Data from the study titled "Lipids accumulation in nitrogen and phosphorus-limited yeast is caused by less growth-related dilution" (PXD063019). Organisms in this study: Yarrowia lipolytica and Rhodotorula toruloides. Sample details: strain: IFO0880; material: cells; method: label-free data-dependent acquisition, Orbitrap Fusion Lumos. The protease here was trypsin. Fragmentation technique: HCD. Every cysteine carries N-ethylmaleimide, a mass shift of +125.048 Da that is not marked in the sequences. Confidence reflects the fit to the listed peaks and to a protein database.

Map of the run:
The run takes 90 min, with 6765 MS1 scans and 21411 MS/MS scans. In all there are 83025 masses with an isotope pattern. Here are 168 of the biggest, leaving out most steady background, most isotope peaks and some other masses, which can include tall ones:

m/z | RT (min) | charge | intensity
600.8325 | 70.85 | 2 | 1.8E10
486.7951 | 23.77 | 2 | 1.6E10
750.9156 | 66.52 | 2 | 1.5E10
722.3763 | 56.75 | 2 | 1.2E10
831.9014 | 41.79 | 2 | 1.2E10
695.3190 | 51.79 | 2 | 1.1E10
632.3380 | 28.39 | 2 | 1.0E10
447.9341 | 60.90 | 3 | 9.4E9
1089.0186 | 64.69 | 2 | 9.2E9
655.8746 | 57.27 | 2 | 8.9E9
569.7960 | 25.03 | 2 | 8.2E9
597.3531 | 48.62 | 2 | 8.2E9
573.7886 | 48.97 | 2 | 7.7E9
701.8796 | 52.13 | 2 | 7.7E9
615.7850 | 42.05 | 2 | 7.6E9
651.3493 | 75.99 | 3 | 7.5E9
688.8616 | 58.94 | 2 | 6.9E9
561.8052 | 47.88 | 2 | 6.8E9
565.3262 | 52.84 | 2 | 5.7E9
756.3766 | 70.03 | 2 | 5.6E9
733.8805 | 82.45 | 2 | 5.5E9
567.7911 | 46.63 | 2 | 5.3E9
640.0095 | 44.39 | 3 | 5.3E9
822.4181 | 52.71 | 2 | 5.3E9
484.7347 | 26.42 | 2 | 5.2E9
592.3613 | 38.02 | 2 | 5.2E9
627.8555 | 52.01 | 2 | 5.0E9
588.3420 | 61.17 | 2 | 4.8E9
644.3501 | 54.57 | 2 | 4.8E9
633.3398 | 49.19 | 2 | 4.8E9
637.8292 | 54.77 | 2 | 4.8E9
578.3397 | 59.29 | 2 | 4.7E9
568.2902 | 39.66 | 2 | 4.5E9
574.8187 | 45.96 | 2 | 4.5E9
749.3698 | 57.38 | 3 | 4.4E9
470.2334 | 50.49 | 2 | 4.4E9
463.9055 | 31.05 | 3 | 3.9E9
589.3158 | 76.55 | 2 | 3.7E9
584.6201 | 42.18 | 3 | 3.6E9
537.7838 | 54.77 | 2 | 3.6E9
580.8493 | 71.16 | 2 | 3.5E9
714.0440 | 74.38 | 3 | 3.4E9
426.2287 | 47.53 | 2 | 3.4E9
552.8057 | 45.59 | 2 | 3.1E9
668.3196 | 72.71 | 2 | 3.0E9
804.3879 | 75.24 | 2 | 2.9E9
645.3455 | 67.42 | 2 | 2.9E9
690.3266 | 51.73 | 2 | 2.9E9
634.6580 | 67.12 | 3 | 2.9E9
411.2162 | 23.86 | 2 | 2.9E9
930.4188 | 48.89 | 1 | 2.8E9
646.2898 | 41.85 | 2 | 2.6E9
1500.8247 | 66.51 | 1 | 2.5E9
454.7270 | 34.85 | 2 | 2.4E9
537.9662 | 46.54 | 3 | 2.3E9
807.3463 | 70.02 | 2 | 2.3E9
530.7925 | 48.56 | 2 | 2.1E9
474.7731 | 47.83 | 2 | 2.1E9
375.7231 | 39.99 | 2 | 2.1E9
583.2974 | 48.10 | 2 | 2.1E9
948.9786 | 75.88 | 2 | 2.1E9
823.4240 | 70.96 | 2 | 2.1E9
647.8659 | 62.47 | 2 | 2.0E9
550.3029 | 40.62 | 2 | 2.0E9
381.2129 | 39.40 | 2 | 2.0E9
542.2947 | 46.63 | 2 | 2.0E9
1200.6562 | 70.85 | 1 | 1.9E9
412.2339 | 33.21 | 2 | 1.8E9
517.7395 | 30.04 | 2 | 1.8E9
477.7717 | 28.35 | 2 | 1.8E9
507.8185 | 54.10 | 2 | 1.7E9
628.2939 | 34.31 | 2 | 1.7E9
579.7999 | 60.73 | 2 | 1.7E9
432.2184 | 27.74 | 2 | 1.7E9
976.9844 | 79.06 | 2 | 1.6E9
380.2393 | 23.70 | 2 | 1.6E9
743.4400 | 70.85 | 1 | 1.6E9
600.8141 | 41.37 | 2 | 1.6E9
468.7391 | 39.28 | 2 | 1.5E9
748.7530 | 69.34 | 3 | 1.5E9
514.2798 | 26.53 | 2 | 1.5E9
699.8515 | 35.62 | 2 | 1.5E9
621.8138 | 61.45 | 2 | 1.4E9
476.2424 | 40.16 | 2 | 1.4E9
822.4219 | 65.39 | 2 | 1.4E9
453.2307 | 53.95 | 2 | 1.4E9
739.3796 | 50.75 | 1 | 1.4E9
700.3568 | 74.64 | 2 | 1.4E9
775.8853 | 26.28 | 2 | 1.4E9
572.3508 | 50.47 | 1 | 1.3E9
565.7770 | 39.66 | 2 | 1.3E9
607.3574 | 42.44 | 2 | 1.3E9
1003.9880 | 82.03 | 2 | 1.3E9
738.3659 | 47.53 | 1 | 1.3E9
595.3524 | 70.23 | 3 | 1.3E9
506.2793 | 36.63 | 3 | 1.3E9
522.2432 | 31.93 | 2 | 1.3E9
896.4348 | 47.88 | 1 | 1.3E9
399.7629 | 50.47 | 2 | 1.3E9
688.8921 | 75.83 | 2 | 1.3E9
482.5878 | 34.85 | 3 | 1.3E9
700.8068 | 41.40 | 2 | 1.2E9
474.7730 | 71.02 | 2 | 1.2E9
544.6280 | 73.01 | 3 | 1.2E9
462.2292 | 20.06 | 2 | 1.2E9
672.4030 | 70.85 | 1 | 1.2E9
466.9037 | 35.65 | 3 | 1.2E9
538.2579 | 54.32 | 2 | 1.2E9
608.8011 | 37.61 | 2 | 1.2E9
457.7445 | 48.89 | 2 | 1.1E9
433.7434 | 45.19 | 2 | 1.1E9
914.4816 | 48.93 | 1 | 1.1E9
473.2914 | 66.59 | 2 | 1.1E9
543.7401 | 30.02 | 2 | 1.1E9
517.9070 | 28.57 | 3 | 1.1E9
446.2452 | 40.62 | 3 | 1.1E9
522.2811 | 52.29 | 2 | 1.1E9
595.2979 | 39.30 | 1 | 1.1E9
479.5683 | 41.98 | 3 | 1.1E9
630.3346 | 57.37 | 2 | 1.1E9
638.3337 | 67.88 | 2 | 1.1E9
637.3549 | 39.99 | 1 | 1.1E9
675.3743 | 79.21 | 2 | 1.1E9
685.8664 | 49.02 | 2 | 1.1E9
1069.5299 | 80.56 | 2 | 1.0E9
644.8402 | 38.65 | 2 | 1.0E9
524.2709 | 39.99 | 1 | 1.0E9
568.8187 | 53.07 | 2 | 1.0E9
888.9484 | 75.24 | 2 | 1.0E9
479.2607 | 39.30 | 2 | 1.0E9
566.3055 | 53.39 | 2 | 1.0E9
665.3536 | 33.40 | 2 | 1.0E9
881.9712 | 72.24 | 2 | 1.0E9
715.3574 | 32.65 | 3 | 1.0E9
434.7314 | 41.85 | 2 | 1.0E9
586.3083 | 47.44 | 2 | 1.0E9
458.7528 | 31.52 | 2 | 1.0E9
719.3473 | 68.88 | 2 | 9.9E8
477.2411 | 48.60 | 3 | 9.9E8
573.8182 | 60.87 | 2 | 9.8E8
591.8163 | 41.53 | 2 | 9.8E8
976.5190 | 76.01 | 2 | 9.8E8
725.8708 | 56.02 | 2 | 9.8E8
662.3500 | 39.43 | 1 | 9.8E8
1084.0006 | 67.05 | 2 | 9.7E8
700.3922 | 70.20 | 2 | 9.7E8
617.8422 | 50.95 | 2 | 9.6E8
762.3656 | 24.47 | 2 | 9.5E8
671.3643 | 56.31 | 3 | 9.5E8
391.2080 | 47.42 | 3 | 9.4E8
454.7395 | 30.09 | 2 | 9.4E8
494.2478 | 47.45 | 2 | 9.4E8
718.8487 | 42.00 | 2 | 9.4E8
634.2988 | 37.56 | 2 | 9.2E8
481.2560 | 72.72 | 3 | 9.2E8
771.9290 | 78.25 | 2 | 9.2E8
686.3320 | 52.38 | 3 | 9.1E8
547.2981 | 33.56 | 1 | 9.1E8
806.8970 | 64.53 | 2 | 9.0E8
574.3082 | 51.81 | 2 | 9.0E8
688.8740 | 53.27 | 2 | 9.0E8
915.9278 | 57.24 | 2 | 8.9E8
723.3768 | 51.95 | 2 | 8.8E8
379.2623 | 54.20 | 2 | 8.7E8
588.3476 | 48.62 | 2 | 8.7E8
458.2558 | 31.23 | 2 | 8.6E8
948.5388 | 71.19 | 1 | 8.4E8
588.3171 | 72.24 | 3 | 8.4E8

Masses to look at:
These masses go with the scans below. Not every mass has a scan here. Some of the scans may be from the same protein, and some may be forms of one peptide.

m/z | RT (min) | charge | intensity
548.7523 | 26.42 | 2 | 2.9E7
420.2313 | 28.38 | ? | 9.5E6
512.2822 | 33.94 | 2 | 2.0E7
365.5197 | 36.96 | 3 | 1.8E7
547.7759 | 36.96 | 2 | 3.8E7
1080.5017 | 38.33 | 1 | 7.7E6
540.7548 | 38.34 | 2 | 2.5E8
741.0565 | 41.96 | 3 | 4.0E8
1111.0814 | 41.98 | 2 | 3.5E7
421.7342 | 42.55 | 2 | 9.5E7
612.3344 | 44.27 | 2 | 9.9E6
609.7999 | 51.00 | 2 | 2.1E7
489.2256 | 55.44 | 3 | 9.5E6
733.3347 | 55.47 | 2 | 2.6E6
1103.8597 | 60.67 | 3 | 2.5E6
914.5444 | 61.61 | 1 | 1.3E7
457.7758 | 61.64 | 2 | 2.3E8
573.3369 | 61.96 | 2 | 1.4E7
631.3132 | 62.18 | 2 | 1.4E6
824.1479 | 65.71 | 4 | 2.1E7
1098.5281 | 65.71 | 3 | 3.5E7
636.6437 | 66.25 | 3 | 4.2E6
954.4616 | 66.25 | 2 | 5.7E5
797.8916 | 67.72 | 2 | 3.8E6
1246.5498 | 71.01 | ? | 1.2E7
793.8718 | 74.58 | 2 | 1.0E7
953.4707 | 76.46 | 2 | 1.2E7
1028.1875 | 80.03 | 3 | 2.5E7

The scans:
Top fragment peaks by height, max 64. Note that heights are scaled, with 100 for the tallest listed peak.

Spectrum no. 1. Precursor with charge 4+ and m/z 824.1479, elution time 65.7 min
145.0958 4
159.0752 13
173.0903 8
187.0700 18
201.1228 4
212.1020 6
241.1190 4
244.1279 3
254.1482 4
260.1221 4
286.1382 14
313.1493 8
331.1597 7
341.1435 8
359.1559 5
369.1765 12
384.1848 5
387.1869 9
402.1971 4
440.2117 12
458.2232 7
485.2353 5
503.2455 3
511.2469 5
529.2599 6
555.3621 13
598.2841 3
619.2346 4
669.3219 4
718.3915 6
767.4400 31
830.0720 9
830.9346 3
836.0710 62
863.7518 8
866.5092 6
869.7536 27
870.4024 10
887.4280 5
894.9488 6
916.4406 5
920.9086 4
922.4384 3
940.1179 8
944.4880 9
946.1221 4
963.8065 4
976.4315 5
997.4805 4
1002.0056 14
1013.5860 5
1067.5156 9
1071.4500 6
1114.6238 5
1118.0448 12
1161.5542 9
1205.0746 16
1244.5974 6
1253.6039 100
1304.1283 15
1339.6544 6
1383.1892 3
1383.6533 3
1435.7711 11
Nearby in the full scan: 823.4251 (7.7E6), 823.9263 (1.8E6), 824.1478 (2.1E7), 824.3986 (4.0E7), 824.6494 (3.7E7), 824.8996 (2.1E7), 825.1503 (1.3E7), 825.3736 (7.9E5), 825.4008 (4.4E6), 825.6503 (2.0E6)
Labelled peaks:
145.0958: internal-TA-CO
159.0752: a2
173.0903: internal-TA
187.0700: b2
201.1228: internal-VT
244.1279: internal-TAA
260.1221: internal-SAT
286.1382: b3
331.1597: internal-TAAS
369.1765: b4-H2O
387.1869: b4
440.2117: b5-H2O
458.2232: b5
511.2469: b6-H2O
529.2599: b6
555.3621: y5
598.2841: b7-H2O
619.2346: internal-PSSTMD
669.3219: b8-H2O
718.3915: y13 2+
767.4400: y7
836.0710: y23 3+
866.5092: y8
869.7536: y24 3+
894.9488: y16 2+
920.9086: b19-H2O 2+
922.4384: y26 3+
944.4880: y17 2+
946.1221: y27 3+
1002.0056: y18 2+
1013.5860: y9
1067.5156: y19 2+
1114.6238: y10
1118.0448: y20 2+
1161.5542: y21 2+
1205.0746: y22 2+
1244.5974: y23-H2O 2+
1253.6039: y23 2+
1304.1283: y24 2+
1339.6544: y25 2+
1435.7711: y13
Possible sequences: {"DAVTAASATPSSTMDVESHPSHTFVPDLAPVR": "99%"}
Source protein: tRNA-dihydrouridine(47) synthase [NAD(P)(+)] (FGENESH: predicted gene_15.92, A0A0K3CR54)

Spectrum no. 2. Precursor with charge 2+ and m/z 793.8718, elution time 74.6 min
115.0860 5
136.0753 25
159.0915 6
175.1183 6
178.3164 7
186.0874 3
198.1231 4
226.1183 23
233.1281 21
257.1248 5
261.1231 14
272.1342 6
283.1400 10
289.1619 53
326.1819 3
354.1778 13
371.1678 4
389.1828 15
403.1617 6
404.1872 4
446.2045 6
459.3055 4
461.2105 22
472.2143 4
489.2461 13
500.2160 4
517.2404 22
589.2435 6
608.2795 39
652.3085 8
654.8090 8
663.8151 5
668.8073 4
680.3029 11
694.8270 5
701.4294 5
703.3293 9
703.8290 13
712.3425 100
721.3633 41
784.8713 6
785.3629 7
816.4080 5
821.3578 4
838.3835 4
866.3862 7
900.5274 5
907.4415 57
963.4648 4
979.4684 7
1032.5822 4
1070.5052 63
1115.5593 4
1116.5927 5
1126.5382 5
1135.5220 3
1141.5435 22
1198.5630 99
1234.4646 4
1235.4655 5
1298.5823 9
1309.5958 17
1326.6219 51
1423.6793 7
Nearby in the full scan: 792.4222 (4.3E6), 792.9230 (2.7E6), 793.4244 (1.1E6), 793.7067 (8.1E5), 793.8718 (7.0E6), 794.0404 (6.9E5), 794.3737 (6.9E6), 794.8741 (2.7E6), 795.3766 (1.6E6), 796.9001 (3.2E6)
Labelled peaks:
136.0753: immonium Y
159.0915: immonium W
175.1183: y1
186.0874: internal-QG
198.1231: internal-PQ-CO
226.1183: internal-PQ
233.1281: a2
257.1248: internal-QGA
261.1231: b2
272.1342: y2-NH3
283.1400: internal-PQG
289.1619: y2
354.1778: internal-PQGA
371.1678: b3-H2O
389.1828: b3
404.1872: y3
446.2045: b4
461.2105: y4
489.2461: a5
500.2160: b5-NH3
517.2404: b5
608.2795: y5
652.3085: a6
654.8090: y11-H2O 2+
663.8151: y11 2+
680.3029: b6
703.3293: y12-H2O 2+
703.8290: y12-NH3 2+
712.3425: y12 2+
721.3633: y6
784.8713: p-H2O 2+
785.3629: p-NH3 2+
838.3835: a7
866.3862: b7
907.4415: y7
979.4684: b8
1070.5052: y8
1126.5382: b9
1141.5435: y9
1198.5630: y10
1298.5823: b11
1309.5958: y11-NH3
1326.6219: y11
1423.6793: y12
Possible sequences: {"YPQGAYWLFGDNR": "99%"}
Source protein: Phospholipid-transporting ATPase (AAT19DRAFT_15426, A0A2T0A784)

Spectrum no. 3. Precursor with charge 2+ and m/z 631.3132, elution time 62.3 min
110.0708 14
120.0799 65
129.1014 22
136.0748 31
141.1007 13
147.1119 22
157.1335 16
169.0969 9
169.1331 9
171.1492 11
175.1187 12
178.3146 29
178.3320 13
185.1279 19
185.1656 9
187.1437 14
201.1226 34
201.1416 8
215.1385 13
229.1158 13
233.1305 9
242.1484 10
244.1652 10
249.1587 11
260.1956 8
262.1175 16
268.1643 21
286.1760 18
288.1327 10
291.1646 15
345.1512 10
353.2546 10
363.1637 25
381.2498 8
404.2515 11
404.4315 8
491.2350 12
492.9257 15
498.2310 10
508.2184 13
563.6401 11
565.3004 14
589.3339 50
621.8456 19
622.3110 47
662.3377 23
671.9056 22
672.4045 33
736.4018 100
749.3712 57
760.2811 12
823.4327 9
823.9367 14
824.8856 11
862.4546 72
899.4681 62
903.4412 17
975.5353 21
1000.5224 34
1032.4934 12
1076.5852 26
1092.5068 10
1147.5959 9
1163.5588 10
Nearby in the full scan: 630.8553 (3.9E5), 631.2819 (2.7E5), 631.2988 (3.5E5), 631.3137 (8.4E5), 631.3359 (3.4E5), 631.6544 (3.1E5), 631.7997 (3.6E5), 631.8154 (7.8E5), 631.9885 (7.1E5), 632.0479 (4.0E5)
Labelled peaks:
120.0799: immonium F
129.1014: y1-H2O
136.0748: immonium Y
147.1119: y1
262.1175: b3
291.1646: y3
345.1512: b4-H2O
363.1637: b4
404.2515: y4
508.2184: b5-H2O
589.3339: y6
622.3110: p-H2O 2+
736.4018: y7
899.4681: y8
1000.5224: y9
1147.5959: y10
Possible sequences: {"GGFTYFGQLSGK": "99%"}
Source protein: BY PROTMAP: gi|472586906|gb|EMS24405.1| survival factor 1 [Rhodosporidium toruloides NP11] gi|647394915|emb|CDR36150.1| RHTO0S01e15368g1_1 [Rhodosporidium toruloides] (FGENESH: predicted gene_1.706, A0A0K3C8N7)

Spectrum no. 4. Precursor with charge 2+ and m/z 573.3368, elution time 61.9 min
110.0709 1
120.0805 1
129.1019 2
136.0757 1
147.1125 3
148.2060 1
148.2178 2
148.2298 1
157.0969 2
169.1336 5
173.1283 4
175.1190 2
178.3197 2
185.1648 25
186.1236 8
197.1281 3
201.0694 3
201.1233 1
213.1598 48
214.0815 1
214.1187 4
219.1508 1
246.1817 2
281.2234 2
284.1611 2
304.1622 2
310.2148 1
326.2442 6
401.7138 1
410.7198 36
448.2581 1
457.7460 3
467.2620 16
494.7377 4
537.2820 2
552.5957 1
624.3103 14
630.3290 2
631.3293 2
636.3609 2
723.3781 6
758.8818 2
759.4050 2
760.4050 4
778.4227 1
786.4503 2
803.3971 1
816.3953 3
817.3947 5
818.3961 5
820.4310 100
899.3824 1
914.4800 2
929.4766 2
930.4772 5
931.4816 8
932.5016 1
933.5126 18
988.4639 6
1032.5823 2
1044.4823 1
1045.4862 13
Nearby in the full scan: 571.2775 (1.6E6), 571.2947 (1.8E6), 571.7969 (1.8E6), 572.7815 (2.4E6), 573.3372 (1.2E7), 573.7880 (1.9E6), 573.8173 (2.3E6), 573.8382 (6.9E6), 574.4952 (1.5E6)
Labelled peaks:
120.0805: immonium F
169.1336: internal-PV-CO
175.1190: y1
185.1648: a2
197.1281: internal-PV
213.1598: b2
284.1611: internal-PVS
310.2148: internal-VIP
326.2442: b3
401.7138: y7-H2O 2+
410.7198: y7 2+
467.2620: y8 2+
537.2820: y4
624.3103: y5
723.3781: y6
803.3971: y7-NH3
820.4310: y7
933.5126: y8
1032.5823: y9
Possible sequences: {"IVIPVSSFQR": "98%"}
Source protein: Amine oxidase domain-containing protein (FGENESH: predicted gene_8.217, A0A0K3CMU5)

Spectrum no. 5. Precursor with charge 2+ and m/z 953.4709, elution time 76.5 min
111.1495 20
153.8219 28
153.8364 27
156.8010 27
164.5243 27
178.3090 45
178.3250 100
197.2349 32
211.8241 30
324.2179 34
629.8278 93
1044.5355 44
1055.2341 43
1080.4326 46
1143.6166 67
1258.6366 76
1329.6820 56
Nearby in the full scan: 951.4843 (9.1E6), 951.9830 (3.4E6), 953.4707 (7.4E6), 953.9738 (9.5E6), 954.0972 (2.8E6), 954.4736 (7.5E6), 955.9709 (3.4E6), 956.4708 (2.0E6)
Labelled peaks:
629.8278: b12 2+
1044.5355: b10
1143.6166: b11
1258.6366: b12
1329.6820: b13
Possible sequences: {"EGAVARPTYVVDALGDMAA": "60%"}
Source protein: 4-nitrophenylphosphatase (FGENESH: predicted gene_3.257, A0A0K3CBM4), if the peptide is right

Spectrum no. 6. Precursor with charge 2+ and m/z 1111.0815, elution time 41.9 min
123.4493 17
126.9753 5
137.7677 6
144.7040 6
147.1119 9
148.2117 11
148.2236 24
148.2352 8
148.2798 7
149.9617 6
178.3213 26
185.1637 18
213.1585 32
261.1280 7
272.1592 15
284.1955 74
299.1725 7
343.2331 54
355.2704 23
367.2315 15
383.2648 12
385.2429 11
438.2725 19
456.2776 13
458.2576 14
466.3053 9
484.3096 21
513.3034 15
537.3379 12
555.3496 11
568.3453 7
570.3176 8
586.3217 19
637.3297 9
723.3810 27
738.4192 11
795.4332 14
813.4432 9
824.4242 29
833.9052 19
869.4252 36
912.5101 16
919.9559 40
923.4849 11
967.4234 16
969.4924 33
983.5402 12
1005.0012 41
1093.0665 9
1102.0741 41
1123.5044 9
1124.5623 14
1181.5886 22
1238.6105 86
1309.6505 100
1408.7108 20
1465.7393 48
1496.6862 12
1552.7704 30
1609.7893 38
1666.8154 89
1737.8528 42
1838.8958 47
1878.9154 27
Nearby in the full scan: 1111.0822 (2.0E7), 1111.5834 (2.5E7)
Labelled peaks:
147.1119: y1
185.1637: a2
213.1585: b2
272.1592: internal-AVT
284.1955: b3
343.2331: y3
355.2704: a4
383.2648: b4
458.2576: y4
466.3053: b5-H2O
484.3096: b5
537.3379: b6-H2O
555.3496: b6
586.3217: y5
723.3810: y6
738.4192: b9-H2O
795.4332: b10-H2O
813.4432: b10
824.4242: y7
833.9052: y18 2+
869.4252: y19 2+
912.5101: b11
919.9559: y20 2+
923.4849: y8
969.4924: y21 2+
983.5402: b12
1005.0012: y22 2+
1102.0741: p-H2O 2+
1124.5623: y10
1181.5886: y11
1238.6105: y12
1309.6505: y13
1408.7108: y14
1465.7393: y15
1552.7704: y16
1609.7893: y17
1666.8154: y18
1737.8528: y19
1838.8958: y20
1878.9154: b21
Possible sequences: {"LVAVTAGGSGVAGGSNVTHQDPVK": "99%"}
Source protein: BY PROTMAP: gi|472586906|gb|EMS24405.1| survival factor 1 [Rhodosporidium toruloides NP11] gi|647394915|emb|CDR36150.1| RHTO0S01e15368g1_1 [Rhodosporidium toruloides] (FGENESH: predicted gene_1.706, A0A0K3C8N7)

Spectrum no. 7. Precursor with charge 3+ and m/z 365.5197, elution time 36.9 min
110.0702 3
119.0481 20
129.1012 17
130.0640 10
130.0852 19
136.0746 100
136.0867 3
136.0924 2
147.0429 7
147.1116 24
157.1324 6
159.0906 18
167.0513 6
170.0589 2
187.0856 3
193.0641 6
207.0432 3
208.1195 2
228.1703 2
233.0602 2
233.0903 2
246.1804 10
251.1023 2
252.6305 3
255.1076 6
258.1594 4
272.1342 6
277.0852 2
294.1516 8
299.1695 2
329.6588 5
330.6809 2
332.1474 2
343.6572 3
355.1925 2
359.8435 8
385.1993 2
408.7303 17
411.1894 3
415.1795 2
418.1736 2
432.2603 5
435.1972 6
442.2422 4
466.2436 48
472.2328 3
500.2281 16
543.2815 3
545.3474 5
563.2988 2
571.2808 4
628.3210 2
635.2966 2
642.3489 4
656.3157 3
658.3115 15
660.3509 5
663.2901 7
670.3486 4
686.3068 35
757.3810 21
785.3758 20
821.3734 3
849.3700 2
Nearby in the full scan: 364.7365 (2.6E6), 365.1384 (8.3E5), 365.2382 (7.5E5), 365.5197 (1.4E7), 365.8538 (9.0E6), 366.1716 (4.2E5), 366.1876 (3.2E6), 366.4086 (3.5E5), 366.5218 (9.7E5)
Labelled peaks:
129.1012: y1-H2O
130.0852: y1-NH3
136.0746: immonium Y
147.1116: y1
159.0906: immonium W
208.1195: y3-NH3 2+
228.1703: y2-H2O
246.1804: y2
251.1023: a2
272.1342: internal-DR
330.6809: y5 2+
332.1474: b5 2+
359.8435: p-NH3 3+
385.1993: internal-RPM
408.7303: y6 2+
415.1795: internal-PMW
418.1736: b3-NH3
432.2603: y3
435.1972: b3
466.2436: y7 2+
500.2281: internal-DRPM
563.2988: y4
571.2808: internal-RPMW
635.2966: a5
660.3509: y5
663.2901: b5
821.3734: a6
849.3700: b6
Possible sequences: {"YDRPMWVK": "99%"}
Source protein: Phospholipid-transporting ATPase (AAT19DRAFT_15426, A0A2T0A784)

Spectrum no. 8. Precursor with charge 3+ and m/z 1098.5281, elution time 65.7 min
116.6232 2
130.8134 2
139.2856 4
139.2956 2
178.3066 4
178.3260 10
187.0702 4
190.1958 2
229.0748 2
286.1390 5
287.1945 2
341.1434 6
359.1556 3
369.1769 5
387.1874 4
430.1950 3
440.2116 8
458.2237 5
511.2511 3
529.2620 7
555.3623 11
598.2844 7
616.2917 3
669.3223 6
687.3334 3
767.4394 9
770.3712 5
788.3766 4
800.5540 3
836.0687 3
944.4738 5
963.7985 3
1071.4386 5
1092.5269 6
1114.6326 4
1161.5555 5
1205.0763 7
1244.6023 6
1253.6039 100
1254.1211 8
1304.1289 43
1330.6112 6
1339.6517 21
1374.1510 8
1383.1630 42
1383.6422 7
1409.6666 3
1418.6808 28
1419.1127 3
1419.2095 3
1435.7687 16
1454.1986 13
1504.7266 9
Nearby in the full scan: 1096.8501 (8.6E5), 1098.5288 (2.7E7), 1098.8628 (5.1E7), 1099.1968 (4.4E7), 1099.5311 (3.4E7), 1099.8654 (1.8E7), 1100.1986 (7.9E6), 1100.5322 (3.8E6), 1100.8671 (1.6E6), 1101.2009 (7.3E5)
Same neutral mass as scan 1, at another charge and at about the same time. The peaks in common include that scan's y7, y10, y13, y21 2+, y22 2+, y23 2+, y24 2+ and y25 2+.
Labelled peaks:
187.0702: b2
286.1390: b3
369.1769: b4-H2O
387.1874: b4
440.2116: b5-H2O
458.2237: b5
511.2511: b6-H2O
529.2620: b6
555.3623: y5
598.2844: b7-H2O
616.2917: b7
669.3223: b8-H2O
687.3334: b8
767.4394: y7
770.3712: b9-H2O
788.3766: b9
1092.5269: p-H2O 3+
1114.6326: y10
1161.5555: y21 2+
1205.0763: y22 2+
1244.6023: y23-H2O 2+
1253.6039: y23 2+
1304.1289: y24 2+
1339.6517: y25 2+
1374.1510: y26-H2O 2+
1383.1630: y26 2+
1409.6666: y27-H2O 2+
1418.6808: y27 2+
1435.7687: y13
1454.1986: y28 2+
1504.7266: y29 2+
Possible sequences: {"DAVTAASATPSSTMDVESHPSHTFVPDLAPVR": "90%"}
Source protein: tRNA-dihydrouridine(47) synthase [NAD(P)(+)] (FGENESH: predicted gene_15.92, A0A0K3CR54)

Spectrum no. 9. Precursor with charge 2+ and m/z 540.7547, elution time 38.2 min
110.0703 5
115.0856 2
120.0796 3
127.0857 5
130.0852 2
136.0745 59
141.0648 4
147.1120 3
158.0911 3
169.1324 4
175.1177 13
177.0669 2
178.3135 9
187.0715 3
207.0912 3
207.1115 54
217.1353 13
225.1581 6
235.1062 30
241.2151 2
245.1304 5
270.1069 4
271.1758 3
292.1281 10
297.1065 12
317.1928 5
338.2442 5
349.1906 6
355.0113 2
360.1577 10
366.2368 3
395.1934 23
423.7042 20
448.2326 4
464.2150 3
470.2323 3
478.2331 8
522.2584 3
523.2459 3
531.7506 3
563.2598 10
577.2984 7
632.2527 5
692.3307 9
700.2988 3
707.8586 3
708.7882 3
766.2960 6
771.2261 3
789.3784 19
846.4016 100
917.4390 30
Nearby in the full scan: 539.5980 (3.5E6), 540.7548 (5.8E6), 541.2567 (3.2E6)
Labelled peaks:
130.0852: y1-NH3
136.0745: immonium Y
147.1120: y1
207.1115: a2
235.1062: b2
270.1069: internal-GPD
292.1281: b3
349.1906: y3
395.1934: y7 2+
423.7042: y8 2+
478.2331: y4
531.7506: p-H2O 2+
577.2984: y5
692.3307: y6
789.3784: y7
846.4016: y8
917.4390: y9
Possible sequences: {"YAGPDVEAMK": "99%"}
Source protein: BY PROTMAP: gi|647401714|emb|CDR48069.1| RHTO0S16e00606g1_1 [Rhodosporidium toruloides] (FGENESH: predicted gene_9.131, A0A0K3CGU6)

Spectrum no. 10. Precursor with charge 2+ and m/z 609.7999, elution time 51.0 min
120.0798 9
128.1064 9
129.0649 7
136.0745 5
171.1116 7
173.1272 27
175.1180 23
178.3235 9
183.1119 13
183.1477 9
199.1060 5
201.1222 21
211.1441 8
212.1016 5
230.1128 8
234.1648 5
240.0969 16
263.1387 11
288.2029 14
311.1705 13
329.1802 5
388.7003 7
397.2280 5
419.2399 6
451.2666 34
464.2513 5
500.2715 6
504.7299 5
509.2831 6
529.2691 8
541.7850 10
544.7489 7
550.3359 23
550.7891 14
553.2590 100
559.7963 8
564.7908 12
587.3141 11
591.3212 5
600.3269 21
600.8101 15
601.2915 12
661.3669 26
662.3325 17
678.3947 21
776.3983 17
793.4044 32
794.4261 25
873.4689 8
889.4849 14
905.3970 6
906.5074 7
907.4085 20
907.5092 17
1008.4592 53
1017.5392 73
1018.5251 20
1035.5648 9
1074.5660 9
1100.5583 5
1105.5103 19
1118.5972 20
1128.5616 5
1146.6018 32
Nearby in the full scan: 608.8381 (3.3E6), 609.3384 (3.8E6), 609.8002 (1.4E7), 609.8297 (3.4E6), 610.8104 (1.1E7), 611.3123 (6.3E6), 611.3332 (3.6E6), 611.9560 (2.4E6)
Labelled peaks:
120.0798: immonium F
183.1477: a2
211.1441: b2
263.1387: y2
419.2399: y3
504.7299: y8 2+
544.7489: y9-NH3 2+
553.2590: y9 2+
601.2915: p-NH3 2+
662.3325: y5
907.4085: y7
1008.4592: y8
1105.5103: y9
Possible sequences: {"LPTNMNERPF": "99%"}
Source protein: tRNA-dihydrouridine(47) synthase [NAD(P)(+)] (FGENESH: predicted gene_15.92, A0A0K3CR54)

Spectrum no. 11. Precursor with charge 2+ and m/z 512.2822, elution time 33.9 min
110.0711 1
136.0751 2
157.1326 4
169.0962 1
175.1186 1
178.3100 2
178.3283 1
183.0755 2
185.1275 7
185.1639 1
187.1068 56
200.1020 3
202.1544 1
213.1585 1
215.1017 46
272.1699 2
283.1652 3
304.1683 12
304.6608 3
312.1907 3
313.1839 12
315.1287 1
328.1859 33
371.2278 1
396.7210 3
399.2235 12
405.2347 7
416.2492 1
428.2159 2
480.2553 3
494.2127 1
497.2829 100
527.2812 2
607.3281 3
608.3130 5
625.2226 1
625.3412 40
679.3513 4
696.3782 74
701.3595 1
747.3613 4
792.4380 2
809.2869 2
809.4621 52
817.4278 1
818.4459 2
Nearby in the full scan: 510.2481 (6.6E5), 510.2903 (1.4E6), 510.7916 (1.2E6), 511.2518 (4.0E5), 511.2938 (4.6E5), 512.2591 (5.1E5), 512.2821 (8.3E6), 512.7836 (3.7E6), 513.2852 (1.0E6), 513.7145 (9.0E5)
Labelled peaks:
157.1326: internal-LA-CO
169.0962: internal-PA
175.1186: y1
185.1275: internal-LA
185.1639: internal-VL-CO
187.1068: a2
200.1020: internal-AQ
213.1585: internal-VL
215.1017: b2
272.1699: y2
304.6608: y6-NH3 2+
313.1839: internal-LAQ
328.1859: b3
371.2278: a4
396.7210: y8-NH3 2+
399.2235: b4
405.2347: y8 2+
480.2553: y5-NH3
497.2829: y5
527.2812: b5
608.3130: y6-NH3
625.3412: y6
679.3513: y7-NH3
696.3782: y7
792.4380: y8-NH3
809.4621: y8
Possible sequences: {"DVLAQPAGPR": "99%"}
Source protein: BY PROTMAP: gi|647401714|emb|CDR48069.1| RHTO0S16e00606g1_1 [Rhodosporidium toruloides] (FGENESH: predicted gene_9.131, A0A0K3CGU6)

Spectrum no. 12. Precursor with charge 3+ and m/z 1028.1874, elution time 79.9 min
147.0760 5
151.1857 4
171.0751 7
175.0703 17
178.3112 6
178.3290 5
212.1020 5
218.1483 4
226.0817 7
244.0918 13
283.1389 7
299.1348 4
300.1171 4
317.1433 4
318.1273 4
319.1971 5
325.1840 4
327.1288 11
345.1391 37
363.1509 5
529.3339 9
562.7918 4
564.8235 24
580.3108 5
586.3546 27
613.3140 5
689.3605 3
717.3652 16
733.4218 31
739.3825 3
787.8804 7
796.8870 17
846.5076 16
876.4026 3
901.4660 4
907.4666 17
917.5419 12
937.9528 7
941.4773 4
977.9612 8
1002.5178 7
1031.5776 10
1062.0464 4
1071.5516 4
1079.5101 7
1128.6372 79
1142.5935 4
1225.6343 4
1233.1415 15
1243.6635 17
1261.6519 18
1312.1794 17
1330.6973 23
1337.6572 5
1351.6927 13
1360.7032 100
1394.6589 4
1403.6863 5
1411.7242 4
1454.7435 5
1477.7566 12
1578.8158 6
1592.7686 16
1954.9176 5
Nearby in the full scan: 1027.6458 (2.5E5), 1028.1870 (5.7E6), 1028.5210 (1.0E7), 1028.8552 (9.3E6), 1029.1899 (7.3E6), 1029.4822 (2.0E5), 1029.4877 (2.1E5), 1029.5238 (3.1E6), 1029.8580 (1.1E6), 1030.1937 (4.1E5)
Labelled peaks:
147.0760: a2
175.0703: b2
212.1020: internal-PN
218.1483: y2
244.0918: b3-H2O
283.1389: internal-PNA
300.1171: internal-SDP
319.1971: y3
325.1840: internal-PNI
327.1288: internal-DPN
345.1391: b4-H2O
363.1509: b4
529.3339: y5
564.8235: y11 2+
580.3108: internal-PTGPNI
586.3546: y6
733.4218: y7
739.3825: y14 2+
846.5076: y8
917.5419: y9
977.9612: b19 2+
1002.5178: y19 2+
1031.5776: y10
1062.0464: y20-H2O 2+
1079.5101: b11
1128.6372: y11
1233.1415: y23 2+
1243.6635: y12
1261.6519: y24 2+
1312.1794: y25 2+
1330.6973: y13
1351.6927: y26-H2O 2+
1360.7032: y26 2+
1403.6863: b14
1454.7435: y28 2+
1477.7566: y14
1578.8158: y15
1954.9176: b19
Possible sequences: {"SSSTPTGPNIHPVQTTFSDPNALFGPLTAK": "99%"}
Source protein: BY PROTMAP: gi|472586906|gb|EMS24405.1| survival factor 1 [Rhodosporidium toruloides NP11] gi|647394915|emb|CDR36150.1| RHTO0S01e15368g1_1 [Rhodosporidium toruloides] (FGENESH: predicted gene_1.706, A0A0K3C8N7)

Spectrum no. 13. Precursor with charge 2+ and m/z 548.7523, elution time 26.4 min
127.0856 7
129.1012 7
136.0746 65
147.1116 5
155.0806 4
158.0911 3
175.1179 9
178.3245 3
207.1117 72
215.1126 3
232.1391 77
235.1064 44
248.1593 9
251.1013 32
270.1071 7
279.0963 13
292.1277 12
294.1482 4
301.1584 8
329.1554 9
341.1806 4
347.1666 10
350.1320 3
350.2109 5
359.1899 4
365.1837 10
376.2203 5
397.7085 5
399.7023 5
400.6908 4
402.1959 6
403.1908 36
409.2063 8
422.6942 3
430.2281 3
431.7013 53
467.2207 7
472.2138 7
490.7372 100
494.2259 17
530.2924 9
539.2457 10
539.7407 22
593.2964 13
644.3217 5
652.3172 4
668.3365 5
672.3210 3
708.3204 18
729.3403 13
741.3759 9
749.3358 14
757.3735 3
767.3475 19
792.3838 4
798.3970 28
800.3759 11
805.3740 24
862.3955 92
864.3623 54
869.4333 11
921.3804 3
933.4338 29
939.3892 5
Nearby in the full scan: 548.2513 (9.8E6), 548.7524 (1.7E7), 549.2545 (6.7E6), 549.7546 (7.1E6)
Relative to scan 9, this peptide measures about 16.00 Da heavier. The peaks in common include that scan's b2, b3 and y1. Shifted by that mass: that scan's y3 to 365.1837, y4 to 494.2259, y5 to 593.2964, y6 to 708.3204, y7 to 805.3740.
Labelled peaks:
127.0856: internal-GP-CO
129.1012: y1-H2O
136.0746: immonium Y
147.1116: y1
155.0806: internal-GP
207.1117: a2
235.1064: b2
270.1071: internal-GPD
292.1277: b3
294.1482: y2
365.1837: y3
399.7023: y8-CH4SO 2+
403.1908: y7 2+
422.6942: y8-H2O 2+
430.2281: y4-CH4SO
431.7013: y8 2+
467.2207: y9 2+
494.2259: y4
539.7407: p-H2O 2+
593.2964: y5
644.3217: y6-CH4SO
708.3204: y6
741.3759: y7-CH4SO
798.3970: y8-CH4SO
805.3740: y7
862.3955: y8
869.4333: y9-CH4SO
933.4338: y9
Possible sequences: {"YAGPDVEAM[Oxidation]K": "99%"}
Source protein: BY PROTMAP: gi|647401714|emb|CDR48069.1| RHTO0S16e00606g1_1 [Rhodosporidium toruloides] (FGENESH: predicted gene_9.131, A0A0K3CGU6)

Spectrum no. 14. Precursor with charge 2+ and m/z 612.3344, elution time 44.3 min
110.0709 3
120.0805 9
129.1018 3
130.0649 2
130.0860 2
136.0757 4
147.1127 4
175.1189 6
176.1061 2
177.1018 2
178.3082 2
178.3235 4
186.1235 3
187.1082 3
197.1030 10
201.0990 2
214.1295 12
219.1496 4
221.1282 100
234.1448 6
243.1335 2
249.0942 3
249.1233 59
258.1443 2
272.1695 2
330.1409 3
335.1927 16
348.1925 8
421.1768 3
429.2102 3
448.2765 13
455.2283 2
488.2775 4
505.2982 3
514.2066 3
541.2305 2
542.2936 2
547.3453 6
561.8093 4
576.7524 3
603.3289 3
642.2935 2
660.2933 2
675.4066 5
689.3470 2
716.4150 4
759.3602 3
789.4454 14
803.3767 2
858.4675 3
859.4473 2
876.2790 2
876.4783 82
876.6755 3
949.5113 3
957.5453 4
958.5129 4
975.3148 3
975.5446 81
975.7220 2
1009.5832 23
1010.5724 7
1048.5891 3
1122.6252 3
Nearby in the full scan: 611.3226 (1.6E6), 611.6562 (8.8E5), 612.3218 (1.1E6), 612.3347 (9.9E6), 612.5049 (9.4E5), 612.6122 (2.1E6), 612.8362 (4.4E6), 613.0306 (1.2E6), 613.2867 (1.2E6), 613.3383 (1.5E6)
Labelled peaks:
120.0805: immonium F
129.1018: y1-H2O
130.0860: y1-NH3
147.1127: y1
187.1082: internal-VS
221.1282: a2
234.1448: y2
249.1233: b2
330.1409: internal-SNQ
335.1927: y3
348.1925: b3
429.2102: internal-VSNQ
448.2765: y4
488.2775: y9 2+
547.3453: y5
561.8093: y10 2+
603.3289: p-H2O 2+
660.2933: b6-NH3
675.4066: y6
759.3602: b7-NH3
789.4454: y7
858.4675: y8-H2O
859.4473: y8-NH3
876.4783: y8
958.5129: y9-NH3
975.5446: y9
1122.6252: y10
Possible sequences: {"TFVSNQVLTSK": "99%"}
Source protein: Phospholipid-transporting ATPase (AAT19DRAFT_15426, A0A2T0A784)

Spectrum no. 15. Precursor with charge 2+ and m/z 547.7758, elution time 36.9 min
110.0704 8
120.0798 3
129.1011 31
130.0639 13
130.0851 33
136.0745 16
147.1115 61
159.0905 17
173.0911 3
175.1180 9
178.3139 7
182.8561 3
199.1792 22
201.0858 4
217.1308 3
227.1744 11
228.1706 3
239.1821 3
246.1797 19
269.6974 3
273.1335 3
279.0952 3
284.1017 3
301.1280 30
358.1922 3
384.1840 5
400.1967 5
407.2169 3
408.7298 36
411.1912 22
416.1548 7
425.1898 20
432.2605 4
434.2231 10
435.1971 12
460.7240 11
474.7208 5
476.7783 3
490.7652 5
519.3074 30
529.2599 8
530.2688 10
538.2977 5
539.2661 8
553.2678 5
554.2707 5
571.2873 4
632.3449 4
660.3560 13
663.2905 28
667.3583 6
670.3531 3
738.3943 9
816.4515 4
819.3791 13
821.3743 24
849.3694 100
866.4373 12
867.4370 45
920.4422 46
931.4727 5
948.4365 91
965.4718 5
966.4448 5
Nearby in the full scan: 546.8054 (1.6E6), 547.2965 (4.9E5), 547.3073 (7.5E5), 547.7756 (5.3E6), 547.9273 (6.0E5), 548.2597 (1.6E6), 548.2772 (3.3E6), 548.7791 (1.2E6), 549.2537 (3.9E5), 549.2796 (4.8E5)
The same neutral mass as scan 7, at another charge and at about the same time. The peaks in common include scan 7's b3, b5, b6, y1, y2, y3, y5 and y6 2+.
Labelled peaks:
129.1011: y1-H2O
130.0851: y1-NH3
136.0745: immonium Y
147.1115: y1
159.0905: immonium W
228.1706: y2-H2O
246.1797: y2
279.0952: b2
408.7298: y6 2+
425.1898: b6 2+
432.2605: y3
435.1971: b3
474.7208: b7 2+
539.2661: p-NH3 2+
660.3560: y5
663.2905: b5
816.4515: y6
821.3743: a6
849.3694: b6
920.4422: a7
931.4727: y7
948.4365: b7
Possible sequences: {"YDRPMWVK": "99%"}
Source protein: Phospholipid-transporting ATPase (AAT19DRAFT_15426, A0A2T0A784)

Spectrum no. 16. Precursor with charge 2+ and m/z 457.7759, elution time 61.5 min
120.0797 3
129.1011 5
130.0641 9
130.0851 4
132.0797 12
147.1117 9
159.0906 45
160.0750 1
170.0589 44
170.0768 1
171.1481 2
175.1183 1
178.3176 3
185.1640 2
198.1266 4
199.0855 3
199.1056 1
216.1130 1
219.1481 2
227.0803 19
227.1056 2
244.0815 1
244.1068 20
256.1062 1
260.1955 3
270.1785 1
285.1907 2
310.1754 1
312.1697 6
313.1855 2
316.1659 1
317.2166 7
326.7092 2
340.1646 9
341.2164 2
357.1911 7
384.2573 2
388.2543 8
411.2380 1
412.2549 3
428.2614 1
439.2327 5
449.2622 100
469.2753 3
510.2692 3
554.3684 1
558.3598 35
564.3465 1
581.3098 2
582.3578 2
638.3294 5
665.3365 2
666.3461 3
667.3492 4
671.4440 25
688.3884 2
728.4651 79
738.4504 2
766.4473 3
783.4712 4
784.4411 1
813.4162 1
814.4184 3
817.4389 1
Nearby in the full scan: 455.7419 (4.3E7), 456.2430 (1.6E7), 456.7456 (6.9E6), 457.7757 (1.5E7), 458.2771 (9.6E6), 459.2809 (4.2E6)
Labelled peaks:
129.1011: y1-H2O
130.0851: y1-NH3
147.1117: y1
159.0906: immonium W
216.1130: a2
244.1068: b2
260.1955: y2
270.1785: internal-GLV
313.1855: internal-AAGL
317.2166: y3
341.2164: internal-GLVA
357.1911: b3
388.2543: y4
449.2622: p-NH3 2+
558.3598: y6
671.4440: y7
728.4651: y8
Possible sequences: {"WGLVAAGLK": "99%"}
Source protein: Mitochondrial pyruvate carrier (AAT19DRAFT_15773, A0A2T0A4X2)

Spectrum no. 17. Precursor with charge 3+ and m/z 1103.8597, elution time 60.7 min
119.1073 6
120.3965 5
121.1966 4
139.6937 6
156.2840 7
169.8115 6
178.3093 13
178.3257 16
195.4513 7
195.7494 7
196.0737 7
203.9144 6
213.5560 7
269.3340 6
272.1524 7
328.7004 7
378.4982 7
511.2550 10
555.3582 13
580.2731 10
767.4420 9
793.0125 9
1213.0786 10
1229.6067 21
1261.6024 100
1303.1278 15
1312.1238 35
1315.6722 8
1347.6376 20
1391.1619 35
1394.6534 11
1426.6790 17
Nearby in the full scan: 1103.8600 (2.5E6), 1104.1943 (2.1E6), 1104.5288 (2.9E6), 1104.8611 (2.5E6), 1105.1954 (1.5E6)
Compared with scan 1, the neutral mass is about 15.99 Da heavier. Recurring here: scan 1's y5 and y7. Shifted by that mass, divided by the ion's charge: that scan's y22 2+ to 1213.0786, y23 2+ to 1261.6024, y24 2+ to 1312.1238, y25 2+ to 1347.6376.
Labelled peaks:
511.2550: b6-H2O
555.3582: y5
767.4420: y7
1213.0786: y22 2+
1229.6067: y23-CH4SO 2+
1261.6024: y23 2+
1303.1278: y24-H2O 2+
1312.1238: y24 2+
1347.6376: y25 2+
1391.1619: y26 2+
1426.6790: y27 2+
Possible sequences: {"DAVTAASATPSSTM[Oxidation]DVESHPSHTFVPDLAPVR": "90%"}
Source protein: tRNA-dihydrouridine(47) synthase [NAD(P)(+)] (FGENESH: predicted gene_15.92, A0A0K3CR54)

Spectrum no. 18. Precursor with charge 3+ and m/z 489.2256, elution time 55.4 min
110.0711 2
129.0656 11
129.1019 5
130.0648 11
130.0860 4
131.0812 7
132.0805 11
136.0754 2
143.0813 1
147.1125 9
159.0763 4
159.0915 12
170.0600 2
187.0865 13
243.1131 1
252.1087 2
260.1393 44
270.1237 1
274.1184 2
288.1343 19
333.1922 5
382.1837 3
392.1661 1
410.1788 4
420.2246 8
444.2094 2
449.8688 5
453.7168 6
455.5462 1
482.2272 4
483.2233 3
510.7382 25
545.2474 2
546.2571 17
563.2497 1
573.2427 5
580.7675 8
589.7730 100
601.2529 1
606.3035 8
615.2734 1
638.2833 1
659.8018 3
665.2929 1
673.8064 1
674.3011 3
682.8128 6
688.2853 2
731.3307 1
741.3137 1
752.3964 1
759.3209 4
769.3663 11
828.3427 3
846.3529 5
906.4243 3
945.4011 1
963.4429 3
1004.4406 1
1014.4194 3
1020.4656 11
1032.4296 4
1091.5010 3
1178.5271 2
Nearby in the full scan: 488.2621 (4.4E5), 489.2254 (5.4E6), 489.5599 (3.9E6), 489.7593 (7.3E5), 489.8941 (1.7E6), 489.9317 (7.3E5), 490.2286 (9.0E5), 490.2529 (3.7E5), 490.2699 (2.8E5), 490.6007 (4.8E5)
Labelled peaks:
110.0711: immonium H
129.0656: internal-AG
129.1019: y1-H2O
130.0860: y1-NH3
131.0812: internal-SA-CO
136.0754: immonium Y
147.1125: y1
159.0763: internal-SA
159.0915: immonium W
252.1087: internal-GGH
260.1393: a2
270.1237: b2-H2O
274.1184: internal-WS
288.1343: b2
333.1922: y2
420.2246: y3
453.7168: y6 2+
455.5462: y11 3+
482.2272: y7 2+
483.2233: p-H2O 3+
510.7382: y8 2+
546.2571: y9 2+
580.7675: y10-H2O 2+
589.7730: y10 2+
606.3035: y4
673.8064: y11-H2O 2+
674.3011: y11-NH3 2+
682.8128: y11 2+
769.3663: y5
906.4243: y6
963.4429: y7
1020.4656: y8
1091.5010: y9
1178.5271: y10
Possible sequences: {"TWSAGGHYWSWK": "99%"}
Source protein: glucan 1,3-beta-glucosidase (FGENESH: predicted gene_6.116, A0A0K3CEI8)

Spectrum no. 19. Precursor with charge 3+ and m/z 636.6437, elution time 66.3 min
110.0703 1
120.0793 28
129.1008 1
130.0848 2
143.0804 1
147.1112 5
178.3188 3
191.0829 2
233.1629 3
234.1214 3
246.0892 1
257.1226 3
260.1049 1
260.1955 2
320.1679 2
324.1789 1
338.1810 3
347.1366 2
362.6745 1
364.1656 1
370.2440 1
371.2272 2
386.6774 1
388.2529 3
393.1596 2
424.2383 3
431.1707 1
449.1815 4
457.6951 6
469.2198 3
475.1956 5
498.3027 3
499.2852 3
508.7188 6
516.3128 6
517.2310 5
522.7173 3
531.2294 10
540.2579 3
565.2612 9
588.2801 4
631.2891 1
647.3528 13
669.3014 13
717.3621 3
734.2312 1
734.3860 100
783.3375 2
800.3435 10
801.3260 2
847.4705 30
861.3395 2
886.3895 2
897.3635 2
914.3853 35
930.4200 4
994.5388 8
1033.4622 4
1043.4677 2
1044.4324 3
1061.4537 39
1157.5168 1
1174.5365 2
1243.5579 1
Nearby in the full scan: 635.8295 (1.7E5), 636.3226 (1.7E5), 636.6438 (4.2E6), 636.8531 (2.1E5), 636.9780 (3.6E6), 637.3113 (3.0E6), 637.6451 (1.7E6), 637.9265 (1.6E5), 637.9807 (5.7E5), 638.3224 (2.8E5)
Labelled peaks:
110.0703: immonium H
120.0793: immonium F
129.1008: y1-H2O
130.0848: y1-NH3
147.1112: y1
246.0892: internal-MN
257.1226: internal-QQ
260.1049: internal-MQ
260.1955: y2
320.1679: b3-H2O
324.1789: y5 2+
338.1810: b3
347.1366: internal-SMQ
370.2440: y3-H2O
371.2272: y3-NH3
388.2529: y3
393.1596: internal-MNF
424.2383: y7 2+
449.1815: b8-NH3 2+
457.6951: b8 2+
469.2198: b4
475.1956: internal-SMQQ
498.3027: y4-H2O
499.2852: y4-NH3
516.3128: y4
522.7173: b9-NH3 2+
531.2294: b9 2+
540.2579: b5
631.2891: b11 2+
647.3528: y5
669.3014: b6
717.3621: y6-NH3
734.3860: y6
800.3435: b7
847.4705: y7
886.3895: a8
897.3635: b8-NH3
914.3853: b8
994.5388: y8
1033.4622: a9
1044.4324: b9-NH3
1061.4537: b9
1157.5168: b10-NH3
1174.5365: b10
1243.5579: b11-H2O
Possible sequences: {"LSHMAEMNFISMQQIK": "99%"}
Source protein: tRNA-dihydrouridine(47) synthase [NAD(P)(+)] (FGENESH: predicted gene_15.92, A0A0K3CR54)

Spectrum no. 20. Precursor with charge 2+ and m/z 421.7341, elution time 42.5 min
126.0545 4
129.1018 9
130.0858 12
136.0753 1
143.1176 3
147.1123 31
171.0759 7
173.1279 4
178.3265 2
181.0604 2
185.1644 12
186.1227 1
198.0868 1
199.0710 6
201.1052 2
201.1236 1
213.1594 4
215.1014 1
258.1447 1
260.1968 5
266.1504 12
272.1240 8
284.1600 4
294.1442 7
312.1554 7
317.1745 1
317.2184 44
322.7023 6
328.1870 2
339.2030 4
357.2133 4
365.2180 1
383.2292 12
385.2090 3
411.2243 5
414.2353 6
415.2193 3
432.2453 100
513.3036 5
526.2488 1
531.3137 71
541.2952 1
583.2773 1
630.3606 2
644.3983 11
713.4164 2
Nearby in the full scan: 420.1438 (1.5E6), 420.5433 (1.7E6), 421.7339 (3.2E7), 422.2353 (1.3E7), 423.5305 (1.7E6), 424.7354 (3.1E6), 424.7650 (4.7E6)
Labelled peaks: nothing assigned
Possible sequences: unassigned

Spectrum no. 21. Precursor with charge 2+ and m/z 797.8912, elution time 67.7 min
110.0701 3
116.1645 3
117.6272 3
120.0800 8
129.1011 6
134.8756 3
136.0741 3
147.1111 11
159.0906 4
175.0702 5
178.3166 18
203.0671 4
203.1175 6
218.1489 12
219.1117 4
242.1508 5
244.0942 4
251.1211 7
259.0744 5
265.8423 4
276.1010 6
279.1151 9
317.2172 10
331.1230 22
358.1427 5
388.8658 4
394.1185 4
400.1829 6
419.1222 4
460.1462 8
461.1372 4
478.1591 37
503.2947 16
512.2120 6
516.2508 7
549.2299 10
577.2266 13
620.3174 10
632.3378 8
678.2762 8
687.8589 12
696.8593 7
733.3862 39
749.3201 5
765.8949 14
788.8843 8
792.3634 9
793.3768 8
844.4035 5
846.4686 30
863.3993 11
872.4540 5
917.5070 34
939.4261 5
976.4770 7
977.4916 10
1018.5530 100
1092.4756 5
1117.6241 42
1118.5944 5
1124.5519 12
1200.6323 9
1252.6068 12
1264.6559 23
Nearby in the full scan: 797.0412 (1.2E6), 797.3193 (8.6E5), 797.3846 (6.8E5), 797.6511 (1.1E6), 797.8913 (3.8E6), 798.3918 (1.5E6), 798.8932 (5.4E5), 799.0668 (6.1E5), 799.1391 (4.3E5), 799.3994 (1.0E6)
Labelled peaks:
129.1011: y1-H2O
147.1111: y1
159.0906: immonium W
175.0702: a2
203.0671: b2
218.1489: y2
244.0942: internal-DQ
276.1010: internal-QM[Oxidation]
317.2172: y3
331.1230: b3
460.1462: b4-H2O
461.1372: b4-NH3
478.1591: b4
503.2947: y4
549.2299: a5
577.2266: b5
632.3378: y5
678.2762: b6
687.8589: y12-H2O 2+
696.8593: y12 2+
733.3862: y6
765.8949: p-CH4SO 2+
788.8843: p-H2O 2+
846.4686: y7
917.5070: y8
1018.5530: y9
1092.4756: b10
1117.6241: y10
1264.6559: y11
Possible sequences: {"SDQM[Oxidation]VTAITEWVAK": "99%"}
Source protein: glucan 1,3-beta-glucosidase (FGENESH: predicted gene_6.116, A0A0K3CEI8)

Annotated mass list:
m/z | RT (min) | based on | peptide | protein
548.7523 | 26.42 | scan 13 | YAGPDVEAM[Oxidation]K | BY PROTMAP: gi|647401714|emb|CDR48069.1| RHTO0S16e00606g1_1 [Rhodosporidium toruloides] (A0A0K3CGU6)
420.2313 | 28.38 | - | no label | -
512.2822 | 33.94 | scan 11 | DVLAQPAGPR | BY PROTMAP: gi|647401714|emb|CDR48069.1| RHTO0S16e00606g1_1 [Rhodosporidium toruloides] (A0A0K3CGU6)
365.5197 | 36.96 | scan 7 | YDRPMWVK | Phospholipid-transporting ATPase (A0A2T0A784)
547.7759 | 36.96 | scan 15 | YDRPMWVK | Phospholipid-transporting ATPase (A0A2T0A784)
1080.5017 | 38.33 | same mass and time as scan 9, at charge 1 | YAGPDVEAMK | BY PROTMAP: gi|647401714|emb|CDR48069.1| RHTO0S16e00606g1_1 [Rhodosporidium toruloides] (A0A0K3CGU6)
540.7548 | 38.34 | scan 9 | YAGPDVEAMK | BY PROTMAP: gi|647401714|emb|CDR48069.1| RHTO0S16e00606g1_1 [Rhodosporidium toruloides] (A0A0K3CGU6)
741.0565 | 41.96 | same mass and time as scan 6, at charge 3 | LVAVTAGGSGVAGGSNVTHQDPVK | BY PROTMAP: gi|472586906|gb|EMS24405.1| survival factor 1 [Rhodosporidium toruloides NP11] gi|647394915|emb|CDR36150.1| RHTO0S01e15368g1_1 [Rhodosporidium toruloides] (A0A0K3C8N7)
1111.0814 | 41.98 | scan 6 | LVAVTAGGSGVAGGSNVTHQDPVK | BY PROTMAP: gi|472586906|gb|EMS24405.1| survival factor 1 [Rhodosporidium toruloides NP11] gi|647394915|emb|CDR36150.1| RHTO0S01e15368g1_1 [Rhodosporidium toruloides] (A0A0K3C8N7)
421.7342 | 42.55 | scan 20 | no label | -
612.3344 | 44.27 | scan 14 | TFVSNQVLTSK | Phospholipid-transporting ATPase (A0A2T0A784)
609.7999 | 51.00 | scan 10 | LPTNMNERPF | tRNA-dihydrouridine(47) synthase [NAD(P)(+)] (A0A0K3CR54)
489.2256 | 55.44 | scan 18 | TWSAGGHYWSWK | glucan 1,3-beta-glucosidase (A0A0K3CEI8)
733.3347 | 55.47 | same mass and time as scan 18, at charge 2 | TWSAGGHYWSWK | glucan 1,3-beta-glucosidase (A0A0K3CEI8)
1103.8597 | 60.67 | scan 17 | DAVTAASATPSSTM[Oxidation]DVESHPSHTFVPDLAPVR | tRNA-dihydrouridine(47) synthase [NAD(P)(+)] (A0A0K3CR54)
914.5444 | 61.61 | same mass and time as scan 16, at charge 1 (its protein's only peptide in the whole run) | WGLVAAGLK | Mitochondrial pyruvate carrier (A0A2T0A4X2) (rests on one peptide)
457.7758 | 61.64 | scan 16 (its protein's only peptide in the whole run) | WGLVAAGLK | Mitochondrial pyruvate carrier (A0A2T0A4X2) (rests on one peptide)
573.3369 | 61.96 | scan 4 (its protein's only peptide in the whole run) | IVIPVSSFQR | Amine oxidase domain-containing protein (A0A0K3CMU5) (rests on one peptide)
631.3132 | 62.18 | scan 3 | GGFTYFGQLSGK | BY PROTMAP: gi|472586906|gb|EMS24405.1| survival factor 1 [Rhodosporidium toruloides NP11] gi|647394915|emb|CDR36150.1| RHTO0S01e15368g1_1 [Rhodosporidium toruloides] (A0A0K3C8N7)
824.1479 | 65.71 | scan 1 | DAVTAASATPSSTMDVESHPSHTFVPDLAPVR | tRNA-dihydrouridine(47) synthase [NAD(P)(+)] (A0A0K3CR54)
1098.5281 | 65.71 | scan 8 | DAVTAASATPSSTMDVESHPSHTFVPDLAPVR | tRNA-dihydrouridine(47) synthase [NAD(P)(+)] (A0A0K3CR54)
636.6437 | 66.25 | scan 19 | LSHMAEMNFISMQQIK | tRNA-dihydrouridine(47) synthase [NAD(P)(+)] (A0A0K3CR54)
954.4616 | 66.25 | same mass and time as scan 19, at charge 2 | LSHMAEMNFISMQQIK | tRNA-dihydrouridine(47) synthase [NAD(P)(+)] (A0A0K3CR54)
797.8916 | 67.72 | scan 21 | SDQM[Oxidation]VTAITEWVAK | glucan 1,3-beta-glucosidase (A0A0K3CEI8)
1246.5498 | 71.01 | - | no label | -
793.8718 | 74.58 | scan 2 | YPQGAYWLFGDNR | Phospholipid-transporting ATPase (A0A2T0A784)
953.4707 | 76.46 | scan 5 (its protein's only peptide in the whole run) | EGAVARPTYVVDALGDMAA (uncertain) | 4-nitrophenylphosphatase (A0A0K3CBM4), if the peptide is right (rests on one peptide)
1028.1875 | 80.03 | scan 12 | SSSTPTGPNIHPVQTTFSDPNALFGPLTAK | BY PROTMAP: gi|472586906|gb|EMS24405.1| survival factor 1 [Rhodosporidium toruloides NP11] gi|647394915|emb|CDR36150.1| RHTO0S01e15368g1_1 [Rhodosporidium toruloides] (A0A0K3C8N7)

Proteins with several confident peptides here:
- Scans 1, 8, 10, 17 and 19: 3 peptides of tRNA-dihydrouridine(47) synthase [NAD(P)(+)] (FGENESH: predicted gene_15.92, A0A0K3CR54). These scans cover residues 307-322, 414-445 and 757-766 of its 819 residues.
- Scans 2, 7, 14 and 15: 3 peptides of Phospholipid-transporting ATPase (AAT19DRAFT_15426, A0A2T0A784). These scans cover residues 95-105, 389-396 and 584-596 of its 1638 residues.
- Scans 3, 6 and 12: 3 peptides of BY PROTMAP: gi|472586906|gb|EMS24405.1| survival factor 1 [Rhodosporidium toruloides NP11] gi|647394915|emb|CDR36150.1| RHTO0S01e15368g1_1 [Rhodosporidium toruloides] (FGENESH: predicted gene_1.706, A0A0K3C8N7). These scans cover residues 6-35, 159-170 and 279-302 of its 424 residues.
- Scans 9, 11 and 13: 2 peptides of BY PROTMAP: gi|647401714|emb|CDR48069.1| RHTO0S16e00606g1_1 [Rhodosporidium toruloides] (FGENESH: predicted gene_9.131, A0A0K3CGU6). These scans cover residues 29-38 and 278-287 of its 422 residues.
- Scans 18 and 21: 2 peptides of glucan 1,3-beta-glucosidase (FGENESH: predicted gene_6.116, A0A0K3CEI8). These scans cover residues 309-322 and 462-473 of its 595 residues.